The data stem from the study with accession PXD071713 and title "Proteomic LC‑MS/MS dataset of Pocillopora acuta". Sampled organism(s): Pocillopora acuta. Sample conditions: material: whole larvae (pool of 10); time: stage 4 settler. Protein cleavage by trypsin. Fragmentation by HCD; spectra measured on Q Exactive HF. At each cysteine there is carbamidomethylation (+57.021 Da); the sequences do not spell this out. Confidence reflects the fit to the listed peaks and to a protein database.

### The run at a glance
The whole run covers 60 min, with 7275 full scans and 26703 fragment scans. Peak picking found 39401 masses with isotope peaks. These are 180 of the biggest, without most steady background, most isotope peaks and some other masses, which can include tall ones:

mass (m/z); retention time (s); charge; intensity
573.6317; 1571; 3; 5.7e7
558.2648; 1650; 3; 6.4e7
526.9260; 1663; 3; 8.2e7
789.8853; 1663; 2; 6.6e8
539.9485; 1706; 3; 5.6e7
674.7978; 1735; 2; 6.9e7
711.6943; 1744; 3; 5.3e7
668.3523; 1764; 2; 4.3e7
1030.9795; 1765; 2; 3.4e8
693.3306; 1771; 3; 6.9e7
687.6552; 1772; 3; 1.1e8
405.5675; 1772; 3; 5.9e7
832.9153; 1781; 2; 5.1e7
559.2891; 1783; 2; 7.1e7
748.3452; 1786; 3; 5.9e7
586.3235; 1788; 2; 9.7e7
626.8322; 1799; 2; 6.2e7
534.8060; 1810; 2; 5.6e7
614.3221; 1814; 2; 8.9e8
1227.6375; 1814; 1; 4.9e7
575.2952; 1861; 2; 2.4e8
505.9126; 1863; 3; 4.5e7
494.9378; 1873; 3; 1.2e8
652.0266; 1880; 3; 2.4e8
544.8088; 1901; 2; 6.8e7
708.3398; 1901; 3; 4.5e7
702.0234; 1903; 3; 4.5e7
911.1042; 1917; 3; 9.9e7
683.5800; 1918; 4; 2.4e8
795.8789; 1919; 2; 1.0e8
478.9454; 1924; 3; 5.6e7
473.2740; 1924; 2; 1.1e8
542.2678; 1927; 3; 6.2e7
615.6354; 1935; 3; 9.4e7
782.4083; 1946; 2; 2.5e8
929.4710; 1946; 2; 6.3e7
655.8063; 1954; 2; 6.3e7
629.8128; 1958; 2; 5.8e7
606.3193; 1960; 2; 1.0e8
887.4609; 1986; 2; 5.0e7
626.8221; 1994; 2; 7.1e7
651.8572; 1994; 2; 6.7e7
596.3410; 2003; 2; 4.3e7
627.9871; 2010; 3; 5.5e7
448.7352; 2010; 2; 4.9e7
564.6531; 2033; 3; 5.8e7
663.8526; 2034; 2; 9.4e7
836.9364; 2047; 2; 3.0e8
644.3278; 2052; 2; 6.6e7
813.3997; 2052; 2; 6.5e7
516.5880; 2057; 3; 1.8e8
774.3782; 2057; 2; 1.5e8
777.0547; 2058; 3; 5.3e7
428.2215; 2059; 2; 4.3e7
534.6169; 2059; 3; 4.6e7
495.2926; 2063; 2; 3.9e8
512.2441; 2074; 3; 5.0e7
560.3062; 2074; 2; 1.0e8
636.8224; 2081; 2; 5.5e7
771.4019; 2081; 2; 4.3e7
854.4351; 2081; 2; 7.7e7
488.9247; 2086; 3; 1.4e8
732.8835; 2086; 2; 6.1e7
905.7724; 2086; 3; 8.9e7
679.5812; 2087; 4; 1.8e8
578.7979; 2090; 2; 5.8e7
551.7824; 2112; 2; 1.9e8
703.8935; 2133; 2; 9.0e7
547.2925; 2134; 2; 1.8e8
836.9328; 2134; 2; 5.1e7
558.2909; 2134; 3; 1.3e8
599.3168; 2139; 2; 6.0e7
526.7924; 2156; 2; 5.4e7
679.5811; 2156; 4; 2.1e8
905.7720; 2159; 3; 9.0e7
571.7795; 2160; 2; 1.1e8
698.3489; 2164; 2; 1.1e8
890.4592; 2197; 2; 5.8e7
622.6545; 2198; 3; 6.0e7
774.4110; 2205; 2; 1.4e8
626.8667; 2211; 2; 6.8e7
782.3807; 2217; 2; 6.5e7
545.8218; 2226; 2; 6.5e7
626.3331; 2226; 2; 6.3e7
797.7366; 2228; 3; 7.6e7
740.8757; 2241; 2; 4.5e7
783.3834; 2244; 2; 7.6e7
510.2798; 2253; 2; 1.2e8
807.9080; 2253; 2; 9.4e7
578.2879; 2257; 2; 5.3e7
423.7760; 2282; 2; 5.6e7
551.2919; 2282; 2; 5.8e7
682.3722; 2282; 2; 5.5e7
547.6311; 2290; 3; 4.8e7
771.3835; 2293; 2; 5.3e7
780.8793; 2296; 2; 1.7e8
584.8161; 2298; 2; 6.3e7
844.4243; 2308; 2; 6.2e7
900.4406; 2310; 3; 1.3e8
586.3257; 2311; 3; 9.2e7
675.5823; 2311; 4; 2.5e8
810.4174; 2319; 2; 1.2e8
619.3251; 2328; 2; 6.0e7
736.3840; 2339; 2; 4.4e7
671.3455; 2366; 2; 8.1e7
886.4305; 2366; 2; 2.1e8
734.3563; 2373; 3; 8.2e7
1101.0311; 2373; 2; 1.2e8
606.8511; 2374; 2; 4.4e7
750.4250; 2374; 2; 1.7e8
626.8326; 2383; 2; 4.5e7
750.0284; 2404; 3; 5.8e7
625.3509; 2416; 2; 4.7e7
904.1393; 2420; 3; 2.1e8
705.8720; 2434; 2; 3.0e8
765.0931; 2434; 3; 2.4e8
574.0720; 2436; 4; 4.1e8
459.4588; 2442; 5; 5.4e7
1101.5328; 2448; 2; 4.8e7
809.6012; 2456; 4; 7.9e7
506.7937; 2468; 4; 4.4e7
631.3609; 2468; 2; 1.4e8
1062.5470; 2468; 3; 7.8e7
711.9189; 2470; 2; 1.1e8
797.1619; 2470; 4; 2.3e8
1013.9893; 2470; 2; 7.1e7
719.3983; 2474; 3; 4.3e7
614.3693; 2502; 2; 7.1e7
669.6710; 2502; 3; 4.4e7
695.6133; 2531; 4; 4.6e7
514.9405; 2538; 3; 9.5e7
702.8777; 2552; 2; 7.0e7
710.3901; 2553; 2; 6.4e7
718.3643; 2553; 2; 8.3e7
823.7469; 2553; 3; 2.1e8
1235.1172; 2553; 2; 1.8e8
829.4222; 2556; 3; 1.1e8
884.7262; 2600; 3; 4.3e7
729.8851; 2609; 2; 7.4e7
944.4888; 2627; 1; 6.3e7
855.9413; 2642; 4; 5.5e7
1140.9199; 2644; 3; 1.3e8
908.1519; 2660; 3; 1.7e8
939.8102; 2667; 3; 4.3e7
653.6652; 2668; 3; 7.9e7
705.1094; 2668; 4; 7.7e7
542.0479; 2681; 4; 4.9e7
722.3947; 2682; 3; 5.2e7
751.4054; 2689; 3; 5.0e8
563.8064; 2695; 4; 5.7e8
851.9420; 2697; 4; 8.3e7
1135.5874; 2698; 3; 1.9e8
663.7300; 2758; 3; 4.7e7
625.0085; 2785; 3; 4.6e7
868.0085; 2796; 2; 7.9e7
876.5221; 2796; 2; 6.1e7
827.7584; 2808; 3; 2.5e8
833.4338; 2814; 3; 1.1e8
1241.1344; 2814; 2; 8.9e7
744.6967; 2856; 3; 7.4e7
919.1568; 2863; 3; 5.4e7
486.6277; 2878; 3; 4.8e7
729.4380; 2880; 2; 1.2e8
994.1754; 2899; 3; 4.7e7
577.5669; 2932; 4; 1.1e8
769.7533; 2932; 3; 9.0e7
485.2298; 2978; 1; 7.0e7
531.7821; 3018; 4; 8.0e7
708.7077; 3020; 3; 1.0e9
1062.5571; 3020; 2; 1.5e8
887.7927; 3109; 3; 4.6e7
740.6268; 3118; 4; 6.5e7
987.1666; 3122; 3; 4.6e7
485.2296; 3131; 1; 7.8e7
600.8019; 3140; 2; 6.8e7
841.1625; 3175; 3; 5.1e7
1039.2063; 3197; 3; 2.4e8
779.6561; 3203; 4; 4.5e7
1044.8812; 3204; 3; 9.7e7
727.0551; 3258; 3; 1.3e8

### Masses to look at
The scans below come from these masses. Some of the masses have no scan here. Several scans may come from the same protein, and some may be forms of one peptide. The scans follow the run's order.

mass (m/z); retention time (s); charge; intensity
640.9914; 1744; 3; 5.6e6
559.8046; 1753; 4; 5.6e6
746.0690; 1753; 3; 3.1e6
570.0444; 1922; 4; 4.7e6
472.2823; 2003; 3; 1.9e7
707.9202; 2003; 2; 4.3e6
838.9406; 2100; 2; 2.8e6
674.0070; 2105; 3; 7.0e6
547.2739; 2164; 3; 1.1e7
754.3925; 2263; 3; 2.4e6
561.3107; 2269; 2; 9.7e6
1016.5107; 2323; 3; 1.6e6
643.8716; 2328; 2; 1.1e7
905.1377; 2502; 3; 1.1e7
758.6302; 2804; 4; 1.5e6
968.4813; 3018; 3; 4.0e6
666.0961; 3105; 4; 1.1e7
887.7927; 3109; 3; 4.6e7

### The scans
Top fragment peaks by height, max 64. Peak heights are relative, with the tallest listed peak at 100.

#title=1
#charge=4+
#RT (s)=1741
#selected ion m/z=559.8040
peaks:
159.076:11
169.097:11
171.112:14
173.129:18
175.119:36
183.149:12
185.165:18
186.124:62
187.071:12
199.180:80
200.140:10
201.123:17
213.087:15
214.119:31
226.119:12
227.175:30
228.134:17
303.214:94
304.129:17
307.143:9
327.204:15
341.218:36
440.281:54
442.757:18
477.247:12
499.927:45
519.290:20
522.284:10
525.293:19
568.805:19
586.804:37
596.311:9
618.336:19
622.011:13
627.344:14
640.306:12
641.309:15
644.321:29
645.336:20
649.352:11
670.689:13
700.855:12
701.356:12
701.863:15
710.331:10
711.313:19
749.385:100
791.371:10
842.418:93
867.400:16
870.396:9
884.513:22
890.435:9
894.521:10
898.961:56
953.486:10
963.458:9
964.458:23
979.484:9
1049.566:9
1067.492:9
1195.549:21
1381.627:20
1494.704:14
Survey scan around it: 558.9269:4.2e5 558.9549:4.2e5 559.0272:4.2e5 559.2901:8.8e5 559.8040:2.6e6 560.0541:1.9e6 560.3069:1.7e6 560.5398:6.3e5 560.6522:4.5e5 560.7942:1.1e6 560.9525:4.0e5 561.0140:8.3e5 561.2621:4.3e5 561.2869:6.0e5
Candidate: IINVIGEPIDERGPVDTDKR
How sure: near certain, 99%
Could also be: none
Source protein: ATP synthase subunit beta (pdam_00005794, A0A3M6UVD6, Pocillopora damicornis)
Labelled peaks: 749.385 -> y13^2 | 303.214 -> y2 | 842.418 -> y15^2 | 199.180 -> a2 | 186.124 -> internal-NV-28 | 898.961 -> y16^2 | 499.927 -> y13^3 | 586.804 -> y10^2 | 341.218 -> b3 | 175.119 -> y1 | 214.119 -> internal-NV | 227.175 -> b2 | 644.321 -> y11^2 | 519.290 -> y4 | 228.134 -> internal-IN | 327.204 -> internal-INV | 701.863 -> y12^2+2i | 171.112 -> internal-IG | 701.356 -> y12^2+i | 187.071 -> internal-GE | 700.855 -> y12^2 | 159.076 -> internal-GE-28 | 200.140 -> internal-IN-28 | 522.284 -> y9^2

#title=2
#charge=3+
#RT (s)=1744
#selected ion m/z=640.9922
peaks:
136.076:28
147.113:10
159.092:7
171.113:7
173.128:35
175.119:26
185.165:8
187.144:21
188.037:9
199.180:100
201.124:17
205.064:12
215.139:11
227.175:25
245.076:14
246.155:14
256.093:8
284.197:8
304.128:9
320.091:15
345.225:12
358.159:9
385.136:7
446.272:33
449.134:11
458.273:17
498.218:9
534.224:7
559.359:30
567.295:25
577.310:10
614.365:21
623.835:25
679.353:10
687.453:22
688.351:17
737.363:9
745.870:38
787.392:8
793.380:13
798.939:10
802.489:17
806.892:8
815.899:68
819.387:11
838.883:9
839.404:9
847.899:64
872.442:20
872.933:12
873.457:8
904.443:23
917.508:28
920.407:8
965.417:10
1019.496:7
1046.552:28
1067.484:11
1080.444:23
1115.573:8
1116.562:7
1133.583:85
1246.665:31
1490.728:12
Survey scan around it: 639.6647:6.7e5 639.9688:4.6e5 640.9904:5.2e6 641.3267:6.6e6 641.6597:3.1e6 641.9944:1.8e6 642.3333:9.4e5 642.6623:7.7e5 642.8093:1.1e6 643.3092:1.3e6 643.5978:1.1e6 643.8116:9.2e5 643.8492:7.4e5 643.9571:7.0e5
Candidate: ILGM(ox)DELSEDDKLTVAR
How sure: near certain, 99%
Could also be: none
Source protein: ATP synthase subunit beta (pdam_00005794, A0A3M6UVD6, Pocillopora damicornis)
Labelled peaks: 199.180 -> a2 | 1133.583 -> y10 | 815.899 -> y15-64^2 | 847.899 -> y15^2 | 745.870 -> y13^2 | 173.128 -> internal-LS-28 | 446.272 -> y4 | 1246.665 -> y11 | 559.359 -> y5 | 917.508 -> y8 | 1046.552 -> y9 | 175.119 -> y1 | 227.175 -> b2 | 567.295 -> y10^2 | 623.835 -> y11^2 | 904.443 -> y16^2 | 687.453 -> y6 | 187.144 -> internal-LT-28 | 872.442 -> y16-64^2 | 802.489 -> y7 | 201.124 -> internal-LS | 688.351 -> y12^2 | 320.091 -> internal-GM(ox)D | 245.076 -> internal-DE | 246.155 -> y2 | 1490.728 -> y13 | 205.064 -> internal-GM(ox) | 345.225 -> y3 | 449.134 -> internal-GM(ox)DE | 215.139 -> internal-LT | 819.387 -> y14^2 | 679.353 -> y12-18^2 | 838.883 -> y15-18^2 | 737.363 -> y13-17^2 | 358.159 -> internal-DEL | 1115.573 -> y10-18 | 284.197 -> b3 | 787.392 -> y14-64^2 | 171.113 -> internal-LG | 1116.562 -> y10-17

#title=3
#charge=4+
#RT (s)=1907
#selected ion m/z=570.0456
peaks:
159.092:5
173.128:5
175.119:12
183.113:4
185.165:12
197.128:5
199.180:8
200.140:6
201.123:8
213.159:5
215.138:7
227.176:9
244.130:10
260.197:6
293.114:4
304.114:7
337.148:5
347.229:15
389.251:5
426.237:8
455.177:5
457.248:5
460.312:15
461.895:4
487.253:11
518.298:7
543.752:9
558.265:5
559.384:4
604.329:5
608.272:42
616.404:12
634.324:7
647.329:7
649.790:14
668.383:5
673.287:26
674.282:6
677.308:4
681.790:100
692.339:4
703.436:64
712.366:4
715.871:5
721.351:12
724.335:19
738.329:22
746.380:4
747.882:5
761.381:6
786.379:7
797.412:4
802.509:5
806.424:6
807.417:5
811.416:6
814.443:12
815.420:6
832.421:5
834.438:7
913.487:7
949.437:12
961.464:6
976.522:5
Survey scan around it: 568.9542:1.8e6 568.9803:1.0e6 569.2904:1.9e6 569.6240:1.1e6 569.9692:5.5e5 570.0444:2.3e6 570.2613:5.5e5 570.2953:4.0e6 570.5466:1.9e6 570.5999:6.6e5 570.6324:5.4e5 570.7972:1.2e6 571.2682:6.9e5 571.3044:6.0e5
Candidate: TREGNDLYHEM(ox)IVSGVISLK
How sure: near certain, 99%
Could also be: none
Source protein: ATP synthase subunit beta (pdam_00005794, A0A3M6UVD6, Pocillopora damicornis)
Labelled peaks: 681.790 -> b11^2 | 703.436 -> y7 | 608.272 -> b10^2 | 673.287 -> b6 | 738.329 -> b12^2 | 460.312 -> y4 | 347.229 -> y3 | 949.437 -> b8 | 185.165 -> internal-IV-28 | 616.404 -> y6 | 244.130 -> internal-VSG | 543.752 -> b9^2 | 201.123 -> internal-IS | 786.379 -> b7 | 260.197 -> y2 | 173.128 -> internal-IS-28 | 337.148 -> b6^2 | 213.159 -> internal-IV | 802.509 -> y8 | 558.265 -> b5 | 559.384 -> y5 | 183.113 -> internal-IS-18
Apparently also in the isolation window: ELDDYIEANEELTR (3+), giving 175.119 -> y1 | 389.251 -> y3 | 761.381 -> y6 | 832.421 -> y7 | 961.464 -> y8

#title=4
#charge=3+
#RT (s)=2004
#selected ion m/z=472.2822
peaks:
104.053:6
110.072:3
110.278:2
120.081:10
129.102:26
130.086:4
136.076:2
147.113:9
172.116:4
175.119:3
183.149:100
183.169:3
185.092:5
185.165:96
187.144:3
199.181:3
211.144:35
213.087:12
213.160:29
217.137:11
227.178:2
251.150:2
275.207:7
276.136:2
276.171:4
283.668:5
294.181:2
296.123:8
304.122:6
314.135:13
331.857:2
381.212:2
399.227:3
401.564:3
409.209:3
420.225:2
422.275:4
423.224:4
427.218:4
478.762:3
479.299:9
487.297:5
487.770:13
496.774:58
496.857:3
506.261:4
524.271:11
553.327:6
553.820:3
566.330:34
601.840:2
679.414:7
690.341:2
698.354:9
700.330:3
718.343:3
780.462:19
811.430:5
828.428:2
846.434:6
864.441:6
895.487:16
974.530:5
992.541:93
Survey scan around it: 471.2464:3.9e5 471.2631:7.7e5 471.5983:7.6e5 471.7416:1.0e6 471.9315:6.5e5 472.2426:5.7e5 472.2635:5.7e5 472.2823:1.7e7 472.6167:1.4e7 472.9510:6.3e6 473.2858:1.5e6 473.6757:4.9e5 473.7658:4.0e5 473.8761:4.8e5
Candidate: LVPLPDTISGFKK
How sure: near certain, 99%
Could also be: none
Source protein: ATP synthase subunit beta (pdam_00005794, A0A3M6UVD6, Pocillopora damicornis)
Labelled peaks: 183.149 -> internal-PL-28 | 185.165 -> a2 | 992.541 -> y9 | 496.774 -> y9^2 | 211.144 -> internal-PL | 566.330 -> y5 | 213.160 -> b2 | 129.102 -> y1-18 | 780.462 -> y7 | 895.487 -> y8 | 314.135 -> internal-PDT | 487.770 -> y9-18^2 | 213.087 -> internal-PD | 524.271 -> internal-PLPDT | 120.081 -> imm(F) | 147.113 -> y1 | 479.299 -> y4 | 296.123 -> internal-PDT-18 | 679.414 -> y6 | 275.207 -> y2 | 974.530 -> y9-18 | 185.092 -> internal-PD-28 | 283.668 -> y5^2 | 130.086 -> y1-17 | 427.218 -> internal-LPDT | 423.224 -> internal-PLPD | 276.171 -> internal-FK | 422.275 -> y3 | 401.564 -> y11^3 | 601.840 -> y11^2 | 420.225 -> internal-SGFK

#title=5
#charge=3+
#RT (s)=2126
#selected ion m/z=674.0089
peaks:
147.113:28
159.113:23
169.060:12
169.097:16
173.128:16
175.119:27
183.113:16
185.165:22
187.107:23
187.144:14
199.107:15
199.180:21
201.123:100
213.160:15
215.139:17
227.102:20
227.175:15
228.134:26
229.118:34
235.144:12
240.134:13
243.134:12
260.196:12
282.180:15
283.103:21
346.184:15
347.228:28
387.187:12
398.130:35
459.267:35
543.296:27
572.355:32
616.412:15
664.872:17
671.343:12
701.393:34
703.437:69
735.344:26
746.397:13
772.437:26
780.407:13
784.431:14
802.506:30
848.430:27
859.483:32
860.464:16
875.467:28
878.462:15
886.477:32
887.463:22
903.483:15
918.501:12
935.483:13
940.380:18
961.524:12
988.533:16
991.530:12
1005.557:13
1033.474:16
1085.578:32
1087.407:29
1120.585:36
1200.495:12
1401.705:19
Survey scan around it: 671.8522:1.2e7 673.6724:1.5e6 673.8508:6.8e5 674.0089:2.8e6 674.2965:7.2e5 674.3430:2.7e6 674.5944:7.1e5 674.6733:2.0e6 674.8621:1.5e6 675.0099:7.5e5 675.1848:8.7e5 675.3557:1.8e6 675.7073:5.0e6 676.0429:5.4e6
Relative to scan 3, this peptide measures about 257.15 Da lighter. Shared peaks include that scan's y2, y3, y6, y7 and y8.
Candidate: EGNDLYHEM(ox)IVSGVISLK
How sure: near certain, 99%
Could also be: none
Source protein: ATP synthase subunit beta (pdam_00005794, A0A3M6UVD6, Pocillopora damicornis)
Labelled peaks: 703.437 -> y7 | 398.130 -> b4-18 | 802.506 -> y8 | 1087.407 -> b9-18 | 147.113 -> y1 | 347.228 -> y3 | 283.103 -> b3-18 | 940.380 -> b8-18 | 664.872 -> y12^2 | 860.464 -> y15^2 | 616.412 -> y6 | 746.397 -> y13^2 | 1200.495 -> b10-18 | 169.060 -> b2-18 | 260.196 -> y2

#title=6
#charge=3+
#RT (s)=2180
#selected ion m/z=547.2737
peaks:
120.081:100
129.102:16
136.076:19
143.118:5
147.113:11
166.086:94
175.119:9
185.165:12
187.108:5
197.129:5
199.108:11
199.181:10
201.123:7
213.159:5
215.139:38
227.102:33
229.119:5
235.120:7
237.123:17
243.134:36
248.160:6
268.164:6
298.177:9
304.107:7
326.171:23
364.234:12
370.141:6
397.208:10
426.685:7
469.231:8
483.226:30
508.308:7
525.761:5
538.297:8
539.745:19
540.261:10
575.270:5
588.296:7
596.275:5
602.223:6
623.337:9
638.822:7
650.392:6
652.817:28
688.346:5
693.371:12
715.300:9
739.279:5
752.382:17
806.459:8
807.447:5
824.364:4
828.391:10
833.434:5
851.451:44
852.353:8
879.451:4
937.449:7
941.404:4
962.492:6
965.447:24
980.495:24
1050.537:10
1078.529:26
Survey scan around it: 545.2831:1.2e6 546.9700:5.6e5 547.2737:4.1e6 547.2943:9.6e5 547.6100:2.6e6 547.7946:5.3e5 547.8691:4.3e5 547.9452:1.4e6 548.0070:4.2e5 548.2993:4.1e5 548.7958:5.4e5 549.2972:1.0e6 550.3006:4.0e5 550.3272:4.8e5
Candidate: ILHGEYDHLPEVAF
How sure: near certain, 99%
Could also be: none
Source protein: ATP synthase subunit beta (pdam_00005794, A0A3M6UVD6, Pocillopora damicornis)
Labelled peaks: 120.081 -> imm(F) | 166.086 -> y1 | 227.102 -> internal-PE | 483.226 -> b8^2 | 652.817 -> b11^2 | 1078.529 -> b9 | 965.447 -> b8 | 326.171 -> internal-PEV | 136.076 -> imm(Y) | 237.123 -> y2 | 364.234 -> b3 | 199.108 -> internal-PE-28 | 828.391 -> b7 | 199.181 -> a2 | 1050.537 -> a9 | 397.208 -> internal-PEVA | 201.123 -> internal-EV-28 | 937.449 -> a8 | 588.296 -> b10^2 | 229.119 -> internal-EV

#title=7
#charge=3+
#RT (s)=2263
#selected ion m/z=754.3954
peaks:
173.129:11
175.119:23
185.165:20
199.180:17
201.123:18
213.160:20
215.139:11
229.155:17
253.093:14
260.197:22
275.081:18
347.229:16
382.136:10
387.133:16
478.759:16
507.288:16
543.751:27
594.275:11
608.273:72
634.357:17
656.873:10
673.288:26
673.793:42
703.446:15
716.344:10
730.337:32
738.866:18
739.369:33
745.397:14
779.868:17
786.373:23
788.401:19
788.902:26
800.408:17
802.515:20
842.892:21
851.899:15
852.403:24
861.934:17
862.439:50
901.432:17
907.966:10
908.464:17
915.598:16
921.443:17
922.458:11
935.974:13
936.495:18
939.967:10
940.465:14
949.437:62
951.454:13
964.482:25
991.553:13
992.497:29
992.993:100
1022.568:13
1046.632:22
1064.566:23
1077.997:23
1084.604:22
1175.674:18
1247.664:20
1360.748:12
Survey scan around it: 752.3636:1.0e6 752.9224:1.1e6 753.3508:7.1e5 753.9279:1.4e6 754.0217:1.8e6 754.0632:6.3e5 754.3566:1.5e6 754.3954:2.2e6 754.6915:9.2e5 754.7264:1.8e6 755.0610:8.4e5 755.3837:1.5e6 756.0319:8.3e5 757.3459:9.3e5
Relative to scan 3, this peptide measures about 15.99 Da lighter. Shared peaks include scan 3's b7, b8, b9^2, b10^2, y2, y3, y7 and y8. Moved by the same mass, divided by the ion's charge: that scan's b11^2 to 673.793, b12^2 to 730.337.
Candidate: TREGNDLYHEMIVSGVISLK
How sure: very likely, 90%
Could also be: none
Source protein: ATP synthase subunit beta (pdam_00005794, A0A3M6UVD6, Pocillopora damicornis)
Labelled peaks: 608.273 -> b10^2 | 949.437 -> b8 | 673.793 -> b11^2 | 730.337 -> b12^2 | 992.497 -> b18-18^2 | 543.751 -> b9^2 | 673.288 -> b6 | 852.403 -> b15^2+i | 786.373 -> b7 | 1046.632 -> y10 | 260.197 -> y2 | 842.892 -> b15-18^2 | 802.515 -> y8 | 185.165 -> internal-IV-28 | 213.160 -> internal-IV | 1175.674 -> y11 | 201.123 -> internal-IS | 901.432 -> b16^2 | 779.868 -> b13^2 | 921.443 -> a8 | 347.229 -> y3 | 915.598 -> y9 | 851.899 -> b15^2 | 703.446 -> y7 | 173.129 -> internal-IS-28 | 656.873 -> y12^2

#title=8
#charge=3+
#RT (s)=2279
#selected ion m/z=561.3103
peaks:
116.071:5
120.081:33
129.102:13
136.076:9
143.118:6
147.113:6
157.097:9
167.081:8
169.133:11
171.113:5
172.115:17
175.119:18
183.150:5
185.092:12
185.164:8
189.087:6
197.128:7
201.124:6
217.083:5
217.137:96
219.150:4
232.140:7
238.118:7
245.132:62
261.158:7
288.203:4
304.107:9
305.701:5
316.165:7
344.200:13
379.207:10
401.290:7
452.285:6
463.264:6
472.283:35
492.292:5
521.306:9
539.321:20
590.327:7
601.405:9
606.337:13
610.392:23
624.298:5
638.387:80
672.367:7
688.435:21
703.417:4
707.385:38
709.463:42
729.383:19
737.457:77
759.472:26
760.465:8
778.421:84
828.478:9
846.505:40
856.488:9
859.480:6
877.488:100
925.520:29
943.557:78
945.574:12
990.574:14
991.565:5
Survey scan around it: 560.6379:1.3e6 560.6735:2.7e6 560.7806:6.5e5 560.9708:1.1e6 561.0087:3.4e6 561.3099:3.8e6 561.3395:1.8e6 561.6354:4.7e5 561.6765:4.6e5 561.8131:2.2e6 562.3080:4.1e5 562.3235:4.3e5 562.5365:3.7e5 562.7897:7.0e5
Candidate: DTGGPITIPVGPETLGR at M+2
How sure: likely, 70%
Could also be: none
Source protein: ATP synthase subunit beta (pdam_00005794, A0A3M6UVD6, Pocillopora damicornis), if the peptide is right
Labelled peaks: 925.520 -> y9 | 729.383 -> y7 | 175.119 -> y1 | 672.367 -> y6 | 232.140 -> y2 | 463.264 -> y9^2 | 189.087 -> a2 | 217.083 -> b2 | 624.298 -> b7-18

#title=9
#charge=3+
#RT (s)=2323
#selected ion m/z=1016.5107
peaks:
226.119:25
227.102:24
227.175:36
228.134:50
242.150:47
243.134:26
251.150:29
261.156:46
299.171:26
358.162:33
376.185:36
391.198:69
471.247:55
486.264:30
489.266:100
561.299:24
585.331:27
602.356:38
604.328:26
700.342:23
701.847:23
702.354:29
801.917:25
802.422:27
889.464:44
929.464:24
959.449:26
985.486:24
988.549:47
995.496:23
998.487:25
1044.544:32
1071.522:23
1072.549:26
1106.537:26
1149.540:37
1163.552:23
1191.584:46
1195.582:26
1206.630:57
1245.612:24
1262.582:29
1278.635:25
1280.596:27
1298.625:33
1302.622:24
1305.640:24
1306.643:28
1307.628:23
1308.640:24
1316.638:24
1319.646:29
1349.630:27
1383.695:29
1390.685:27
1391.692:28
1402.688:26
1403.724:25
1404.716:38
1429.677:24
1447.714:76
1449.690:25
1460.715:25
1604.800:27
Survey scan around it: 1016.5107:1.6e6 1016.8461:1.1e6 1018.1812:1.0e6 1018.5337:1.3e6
Candidate: KILHGEYDHLPEVAFYM(ox)VGDISEAVAK
How sure: toss-up, 60%
Could also be: none
Source protein: ATP synthase subunit beta (pdam_00005794, A0A3M6UVD6, Pocillopora damicornis), if the peptide is right
Labelled peaks: 1206.630 -> b10 | 988.549 -> y10 | 889.464 -> y9 | 1298.625 -> y12 | 486.264 -> y10-17^2 | 1280.596 -> y12-18 | 802.422 -> b14^2+i | 604.328 -> y6 | 801.917 -> b14^2 | 1071.522 -> b18-17^2

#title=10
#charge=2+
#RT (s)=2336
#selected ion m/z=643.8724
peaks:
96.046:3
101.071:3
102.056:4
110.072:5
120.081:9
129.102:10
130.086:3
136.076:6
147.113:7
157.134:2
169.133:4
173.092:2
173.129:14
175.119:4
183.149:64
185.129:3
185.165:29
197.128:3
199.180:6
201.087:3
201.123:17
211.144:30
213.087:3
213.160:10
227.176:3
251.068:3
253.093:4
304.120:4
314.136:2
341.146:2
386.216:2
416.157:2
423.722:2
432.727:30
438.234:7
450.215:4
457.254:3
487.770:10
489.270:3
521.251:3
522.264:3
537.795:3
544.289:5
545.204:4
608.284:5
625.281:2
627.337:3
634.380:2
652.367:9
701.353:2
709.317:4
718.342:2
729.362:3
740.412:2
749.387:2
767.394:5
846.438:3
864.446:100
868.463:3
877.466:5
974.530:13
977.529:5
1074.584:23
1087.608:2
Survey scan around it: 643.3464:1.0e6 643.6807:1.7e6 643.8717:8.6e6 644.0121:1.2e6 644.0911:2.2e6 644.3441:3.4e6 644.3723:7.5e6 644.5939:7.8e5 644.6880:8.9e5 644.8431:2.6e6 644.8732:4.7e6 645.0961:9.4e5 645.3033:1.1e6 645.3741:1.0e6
Against scan 4, this peptide measures about 128.09 Da lighter. Recurring here: scan 4's b2 and y1. Shifted by that mass, divided by the ion's charge: that scan's y5 to 438.234 (y4 here), y7 to 652.367 (y6 here), y8 to 767.394 (y7 here), y9 to 864.446 (y8 here), y9^2 to 432.727 (y8^2 here).
Candidate: LVPLPDTISGFK
How sure: near certain, 99%
Could also be: none
Source protein: ATP synthase subunit beta (pdam_00005794, A0A3M6UVD6, Pocillopora damicornis)
Labelled peaks: 864.446 -> y8 | 183.149 -> internal-PL-28 | 211.144 -> internal-PL | 432.727 -> y8^2 | 185.165 -> a2 | 1074.584 -> y10 | 201.123 -> internal-IS | 173.129 -> internal-IS-28 | 213.160 -> b2 | 129.102 -> y1-18 | 120.081 -> imm(F) | 652.367 -> y6 | 147.113 -> y1 | 438.234 -> y4 | 977.529 -> y9 | 767.394 -> y7 | 169.133 -> internal-VP-28 | 130.086 -> y1-17 | 197.128 -> internal-VP | 846.438 -> y8-18 | 537.795 -> y10^2 | 489.270 -> y9^2 | 213.087 -> internal-PD | 749.387 -> y7-18 | 423.722 -> y8-18^2 | 314.136 -> internal-PDT

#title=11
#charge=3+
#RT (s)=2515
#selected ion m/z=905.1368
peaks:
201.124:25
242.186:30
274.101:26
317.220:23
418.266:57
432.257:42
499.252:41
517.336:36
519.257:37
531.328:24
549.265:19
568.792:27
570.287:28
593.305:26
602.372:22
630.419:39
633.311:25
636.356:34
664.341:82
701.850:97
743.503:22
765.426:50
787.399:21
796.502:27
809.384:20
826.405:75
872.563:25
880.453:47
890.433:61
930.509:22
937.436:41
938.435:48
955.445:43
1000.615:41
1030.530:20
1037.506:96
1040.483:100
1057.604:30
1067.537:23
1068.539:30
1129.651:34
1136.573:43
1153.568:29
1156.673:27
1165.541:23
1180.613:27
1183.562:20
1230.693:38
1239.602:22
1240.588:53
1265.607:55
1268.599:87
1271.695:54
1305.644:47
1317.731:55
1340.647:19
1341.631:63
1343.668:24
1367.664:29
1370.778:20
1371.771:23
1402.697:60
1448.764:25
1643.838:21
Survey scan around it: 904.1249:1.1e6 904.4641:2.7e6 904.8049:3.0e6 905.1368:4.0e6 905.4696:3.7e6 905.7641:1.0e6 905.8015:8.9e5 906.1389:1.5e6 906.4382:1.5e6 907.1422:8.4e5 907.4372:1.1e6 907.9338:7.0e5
Candidate: AAIHAEAPEFVEMSTEQEILVTGIK
How sure: very likely, 90%
Could also be: none
Source protein: ATP synthase subunit beta (pdam_00005794, A0A3M6UVD6, Pocillopora damicornis)
Labelled peaks: 1037.506 -> b10 | 664.341 -> b7 | 890.433 -> b9 | 418.266 -> y4 | 1317.731 -> y12 | 1265.607 -> b12 | 1136.573 -> b11 | 1000.615 -> y9 | 630.419 -> y6 | 1230.693 -> y11 | 519.257 -> b10^2 | 517.336 -> y5 | 1129.651 -> y10 | 242.186 -> y2-18 | 568.792 -> b11^2 | 593.305 -> b6 | 1448.764 -> y13 | 633.311 -> b12^2 | 201.124 -> y4-17^2 | 317.220 -> y3 | 743.503 -> y7

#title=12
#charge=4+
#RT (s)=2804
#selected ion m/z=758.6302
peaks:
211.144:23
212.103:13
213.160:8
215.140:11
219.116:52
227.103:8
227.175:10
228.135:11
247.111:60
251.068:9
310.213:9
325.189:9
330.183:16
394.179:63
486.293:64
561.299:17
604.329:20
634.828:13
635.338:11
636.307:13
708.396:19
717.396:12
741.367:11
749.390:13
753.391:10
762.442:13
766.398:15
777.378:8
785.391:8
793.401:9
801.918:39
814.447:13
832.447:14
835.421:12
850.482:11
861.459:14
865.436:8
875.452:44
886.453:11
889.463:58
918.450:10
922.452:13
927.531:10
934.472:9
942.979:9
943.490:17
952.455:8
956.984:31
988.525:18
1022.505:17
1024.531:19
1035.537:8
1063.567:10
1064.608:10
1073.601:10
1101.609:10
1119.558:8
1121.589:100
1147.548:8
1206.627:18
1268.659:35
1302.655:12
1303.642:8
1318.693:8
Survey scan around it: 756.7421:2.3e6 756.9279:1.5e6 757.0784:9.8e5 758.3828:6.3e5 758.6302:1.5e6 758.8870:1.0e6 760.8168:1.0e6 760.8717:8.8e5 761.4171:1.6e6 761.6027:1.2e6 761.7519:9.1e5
Candidate: KILHGEYDHLPEVAFYMVGDISEAVAK
How sure: very likely, 90%
Could also be: none
Source protein: ATP synthase subunit beta (pdam_00005794, A0A3M6UVD6, Pocillopora damicornis)
Labelled peaks: 394.179 -> internal-YMV | 889.463 -> y9 | 875.452 -> b15^2 | 801.918 -> b14^2 | 956.984 -> b16^2 | 604.329 -> y6 | 988.525 -> y10 | 1206.627 -> b10 | 1022.505 -> b17^2 | 766.398 -> b13^2 | 832.447 -> y8 | 793.401 -> b14-17^2 | 785.391 -> y21^3

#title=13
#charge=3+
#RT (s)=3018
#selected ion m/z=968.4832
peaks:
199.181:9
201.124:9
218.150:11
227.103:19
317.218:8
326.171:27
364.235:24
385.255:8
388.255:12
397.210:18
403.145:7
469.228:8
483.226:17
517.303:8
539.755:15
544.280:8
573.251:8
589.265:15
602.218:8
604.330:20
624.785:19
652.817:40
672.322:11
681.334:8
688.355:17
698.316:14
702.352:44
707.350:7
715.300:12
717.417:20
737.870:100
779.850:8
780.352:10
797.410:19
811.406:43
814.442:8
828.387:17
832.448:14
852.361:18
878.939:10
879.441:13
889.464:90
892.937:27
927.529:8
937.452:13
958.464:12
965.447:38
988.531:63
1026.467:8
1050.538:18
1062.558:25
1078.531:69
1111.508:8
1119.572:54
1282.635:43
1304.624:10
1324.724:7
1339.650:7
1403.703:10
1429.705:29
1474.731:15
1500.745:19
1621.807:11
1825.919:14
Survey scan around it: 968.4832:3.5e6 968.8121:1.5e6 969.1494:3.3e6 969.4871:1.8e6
Relative to scan 12, the neutral mass is about 128.06 Da lighter. Recurring here: that scan's y6, y8, y9 and y10. Shifted by that mass, divided by the ion's charge: scan 12's b13^2 to 702.352 (b12^2 here), b14^2 to 737.870 (b13^2 here), b15^2 to 811.406 (b14^2 here), b16^2 to 892.937 (b15^2 here), b17^2 to 958.464 (b16^2 here).
Candidate: ILHGEYDHLPEVAFYMVGDISEAVAK
How sure: near certain, 99%
Could also be: none
Source protein: ATP synthase subunit beta (pdam_00005794, A0A3M6UVD6, Pocillopora damicornis)
Labelled peaks: 737.870 -> b13^2 | 889.464 -> y9 | 1078.531 -> b9 | 988.531 -> y10 | 1119.572 -> y11 | 702.352 -> b12^2 | 811.406 -> b14^2 | 1282.635 -> y12 | 652.817 -> b11^2 | 965.447 -> b8 | 1429.705 -> y13 | 326.171 -> internal-PEV | 892.937 -> b15^2 | 364.235 -> b3 | 604.330 -> y6 | 717.417 -> y7 | 227.103 -> internal-PE | 1500.745 -> y14 | 1050.538 -> a9 | 397.210 -> internal-PEVA | 828.387 -> b7 | 483.226 -> b8^2 | 1474.731 -> b13 | 832.448 -> y8 | 1825.919 -> y17 | 937.452 -> a8 | 388.255 -> y4 | 958.464 -> b16^2 | 1621.807 -> b14 | 218.150 -> y2 | 1403.703 -> b12 | 1304.624 -> b11 | 199.181 -> a2 | 201.124 -> y2-17 | 317.218 -> y3 | 544.280 -> internal-PEVAF | 517.303 -> y5

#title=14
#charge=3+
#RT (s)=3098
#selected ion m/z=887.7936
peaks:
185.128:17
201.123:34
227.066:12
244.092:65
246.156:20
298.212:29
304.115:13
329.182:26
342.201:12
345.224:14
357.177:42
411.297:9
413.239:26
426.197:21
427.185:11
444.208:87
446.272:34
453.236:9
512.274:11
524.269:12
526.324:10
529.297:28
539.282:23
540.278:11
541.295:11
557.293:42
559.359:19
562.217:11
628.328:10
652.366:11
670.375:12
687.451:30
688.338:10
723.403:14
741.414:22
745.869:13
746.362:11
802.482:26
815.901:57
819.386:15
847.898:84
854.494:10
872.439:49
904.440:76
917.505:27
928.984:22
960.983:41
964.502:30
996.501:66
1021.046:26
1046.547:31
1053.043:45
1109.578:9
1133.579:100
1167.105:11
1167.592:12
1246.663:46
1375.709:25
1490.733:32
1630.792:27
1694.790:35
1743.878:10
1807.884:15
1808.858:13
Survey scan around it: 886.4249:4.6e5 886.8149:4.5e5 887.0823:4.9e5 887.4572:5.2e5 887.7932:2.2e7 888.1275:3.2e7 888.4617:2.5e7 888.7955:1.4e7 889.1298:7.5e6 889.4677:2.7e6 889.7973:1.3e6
Against scan 2, this peptide measures about 740.40 Da heavier. The peaks in common include that scan's y9, y10, y11, y13, y13^2, y14^2, y15^2 and y16^2.
Candidate: SLQDIIAILGM(ox)DELSEDDKLTVAR
How sure: near certain, 99%
Could also be: none
Source protein: ATP synthase subunit beta (pdam_00005794, A0A3M6UVD6, Pocillopora damicornis)
Labelled peaks: 1133.579 -> y10 | 444.208 -> b4 | 847.898 -> y15^2 | 904.440 -> y16^2 | 996.501 -> y18^2 | 244.092 -> internal-QD | 815.901 -> y15-64^2 | 872.439 -> y16-64^2 | 1246.663 -> y11 | 1053.043 -> y19^2 | 557.293 -> b5 | 357.177 -> internal-LQD | 960.983 -> y17^2 | 1694.790 -> y15 | 446.272 -> y4 | 201.123 -> b2 | 1490.733 -> y13 | 1046.547 -> y9 | 687.451 -> y6 | 964.502 -> y18-64^2 | 298.212 -> internal-IIA | 529.297 -> a5 | 1630.792 -> y15-64 | 917.505 -> y8 | 1021.046 -> y19-64^2 | 802.482 -> y7 | 329.182 -> b3 | 413.239 -> internal-DIIA | 1375.709 -> y12 | 539.282 -> b5-18 | 741.414 -> b7 | 928.984 -> y17-64^2 | 426.197 -> b4-18 | 246.156 -> y2 | 559.359 -> y5 | 185.128 -> internal-IA | 1807.884 -> y16 | 819.386 -> y14^2 | 345.224 -> y3 | 723.403 -> b7-18 | 745.869 -> y13^2 | 342.201 -> internal-DII | 670.375 -> b6 | 652.366 -> b6-18 | 1167.105 -> y21^2 | 427.185 -> b4-17 | 1743.878 -> y16-64 | 854.494 -> b8 | 411.297 -> internal-IIAI | 1109.578 -> y20^2

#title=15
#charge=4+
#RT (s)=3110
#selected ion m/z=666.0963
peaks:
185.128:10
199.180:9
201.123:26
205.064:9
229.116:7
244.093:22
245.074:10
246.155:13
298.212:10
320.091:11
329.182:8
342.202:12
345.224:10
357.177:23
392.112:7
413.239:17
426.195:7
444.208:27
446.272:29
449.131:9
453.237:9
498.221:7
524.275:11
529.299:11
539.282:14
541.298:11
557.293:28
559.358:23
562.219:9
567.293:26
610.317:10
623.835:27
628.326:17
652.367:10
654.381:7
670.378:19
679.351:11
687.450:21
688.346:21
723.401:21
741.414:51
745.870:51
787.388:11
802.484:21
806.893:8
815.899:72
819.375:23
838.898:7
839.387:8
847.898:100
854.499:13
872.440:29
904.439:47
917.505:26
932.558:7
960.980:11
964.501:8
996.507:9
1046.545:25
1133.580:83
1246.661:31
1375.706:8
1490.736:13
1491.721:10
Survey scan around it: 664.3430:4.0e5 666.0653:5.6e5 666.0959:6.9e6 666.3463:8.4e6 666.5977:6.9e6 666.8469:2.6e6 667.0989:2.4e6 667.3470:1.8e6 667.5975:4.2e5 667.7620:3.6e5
Same neutral mass as scan 14, in a different charge state and at about the same time. Shared peaks include that scan's y11, y12, y13, y13^2, y15^2, y16^2, y17^2 and y18^2.
Candidate: SLQDIIAILGM(ox)DELSEDDKLTVAR
How sure: near certain, 99%
Could also be: none
Source protein: ATP synthase subunit beta (pdam_00005794, A0A3M6UVD6, Pocillopora damicornis)
Labelled peaks: 847.898 -> y15^2 | 1133.580 -> y10 | 815.899 -> y15-64^2 | 741.414 -> b7 | 745.870 -> y13^2 | 904.439 -> y16^2 | 1246.661 -> y11 | 446.272 -> y4 | 872.440 -> y16-64^2 | 557.293 -> b5 | 623.835 -> y11^2 | 444.208 -> b4 | 567.293 -> y10^2 | 201.123 -> b2 | 917.505 -> y8 | 1046.545 -> y9 | 357.177 -> internal-LQD | 559.358 -> y5 | 244.093 -> internal-QD | 687.450 -> y6 | 802.484 -> y7 | 723.401 -> b7-18 | 670.378 -> b6 | 413.239 -> internal-DIIA | 539.282 -> b5-18 | 854.499 -> b8 | 1490.736 -> y13 | 246.155 -> y2 | 342.202 -> internal-DII | 529.299 -> a5 | 960.980 -> y17^2 | 320.091 -> internal-GM(ox)D | 679.351 -> y12-18^2 | 345.224 -> y3 | 185.128 -> internal-IA | 245.074 -> internal-DE | 652.367 -> b6-18 | 298.212 -> internal-IIA | 205.064 -> internal-GM(ox) | 996.507 -> y18^2 | 449.131 -> internal-GM(ox)DE | 964.501 -> y18-64^2 | 329.182 -> b3 | 1375.706 -> y12 | 839.387 -> y15-17^2 | 838.898 -> y15-18^2 | 426.195 -> b4-18 | 392.112 -> internal-M(ox)DE

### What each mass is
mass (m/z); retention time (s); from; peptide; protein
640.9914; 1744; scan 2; ILGM(ox)DELSEDDKLTVAR; ATP synthase subunit beta (A0A3M6UVD6)
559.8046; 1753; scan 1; IINVIGEPIDERGPVDTDKR; ATP synthase subunit beta (A0A3M6UVD6)
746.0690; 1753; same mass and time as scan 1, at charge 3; IINVIGEPIDERGPVDTDKR; ATP synthase subunit beta (A0A3M6UVD6)
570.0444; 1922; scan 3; TREGNDLYHEM(ox)IVSGVISLK; ATP synthase subunit beta (A0A3M6UVD6)
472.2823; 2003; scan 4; LVPLPDTISGFKK; ATP synthase subunit beta (A0A3M6UVD6)
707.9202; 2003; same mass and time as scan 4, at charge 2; LVPLPDTISGFKK; ATP synthase subunit beta (A0A3M6UVD6)
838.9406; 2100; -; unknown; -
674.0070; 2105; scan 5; EGNDLYHEM(ox)IVSGVISLK; ATP synthase subunit beta (A0A3M6UVD6)
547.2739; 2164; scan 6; ILHGEYDHLPEVAF; ATP synthase subunit beta (A0A3M6UVD6)
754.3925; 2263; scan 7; TREGNDLYHEMIVSGVISLK; ATP synthase subunit beta (A0A3M6UVD6)
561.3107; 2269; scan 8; DTGGPITIPVGPETLGR at M+2 (uncertain); ATP synthase subunit beta (A0A3M6UVD6), if the peptide is right
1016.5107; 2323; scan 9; KILHGEYDHLPEVAFYM(ox)VGDISEAVAK (uncertain); ATP synthase subunit beta (A0A3M6UVD6), if the peptide is right
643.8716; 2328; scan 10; LVPLPDTISGFK; ATP synthase subunit beta (A0A3M6UVD6)
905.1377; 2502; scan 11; AAIHAEAPEFVEMSTEQEILVTGIK; ATP synthase subunit beta (A0A3M6UVD6)
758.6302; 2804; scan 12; KILHGEYDHLPEVAFYMVGDISEAVAK; ATP synthase subunit beta (A0A3M6UVD6)
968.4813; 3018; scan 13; ILHGEYDHLPEVAFYMVGDISEAVAK; ATP synthase subunit beta (A0A3M6UVD6)
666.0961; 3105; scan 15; SLQDIIAILGM(ox)DELSEDDKLTVAR; ATP synthase subunit beta (A0A3M6UVD6)
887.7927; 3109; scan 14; SLQDIIAILGM(ox)DELSEDDKLTVAR; ATP synthase subunit beta (A0A3M6UVD6)

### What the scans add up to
- Scans 1, 2, 3, 4, 5, 6, 7, 10, 11, 12, 13, 14 and 15: 11 peptides of ATP synthase subunit beta (pdam_00005794, A0A3M6UVD6, Pocillopora damicornis). These scans cover residues 158-202, 254-273, 447-470 and 495-533 of its 542 residues. Scans 8 and 9 may belong here too.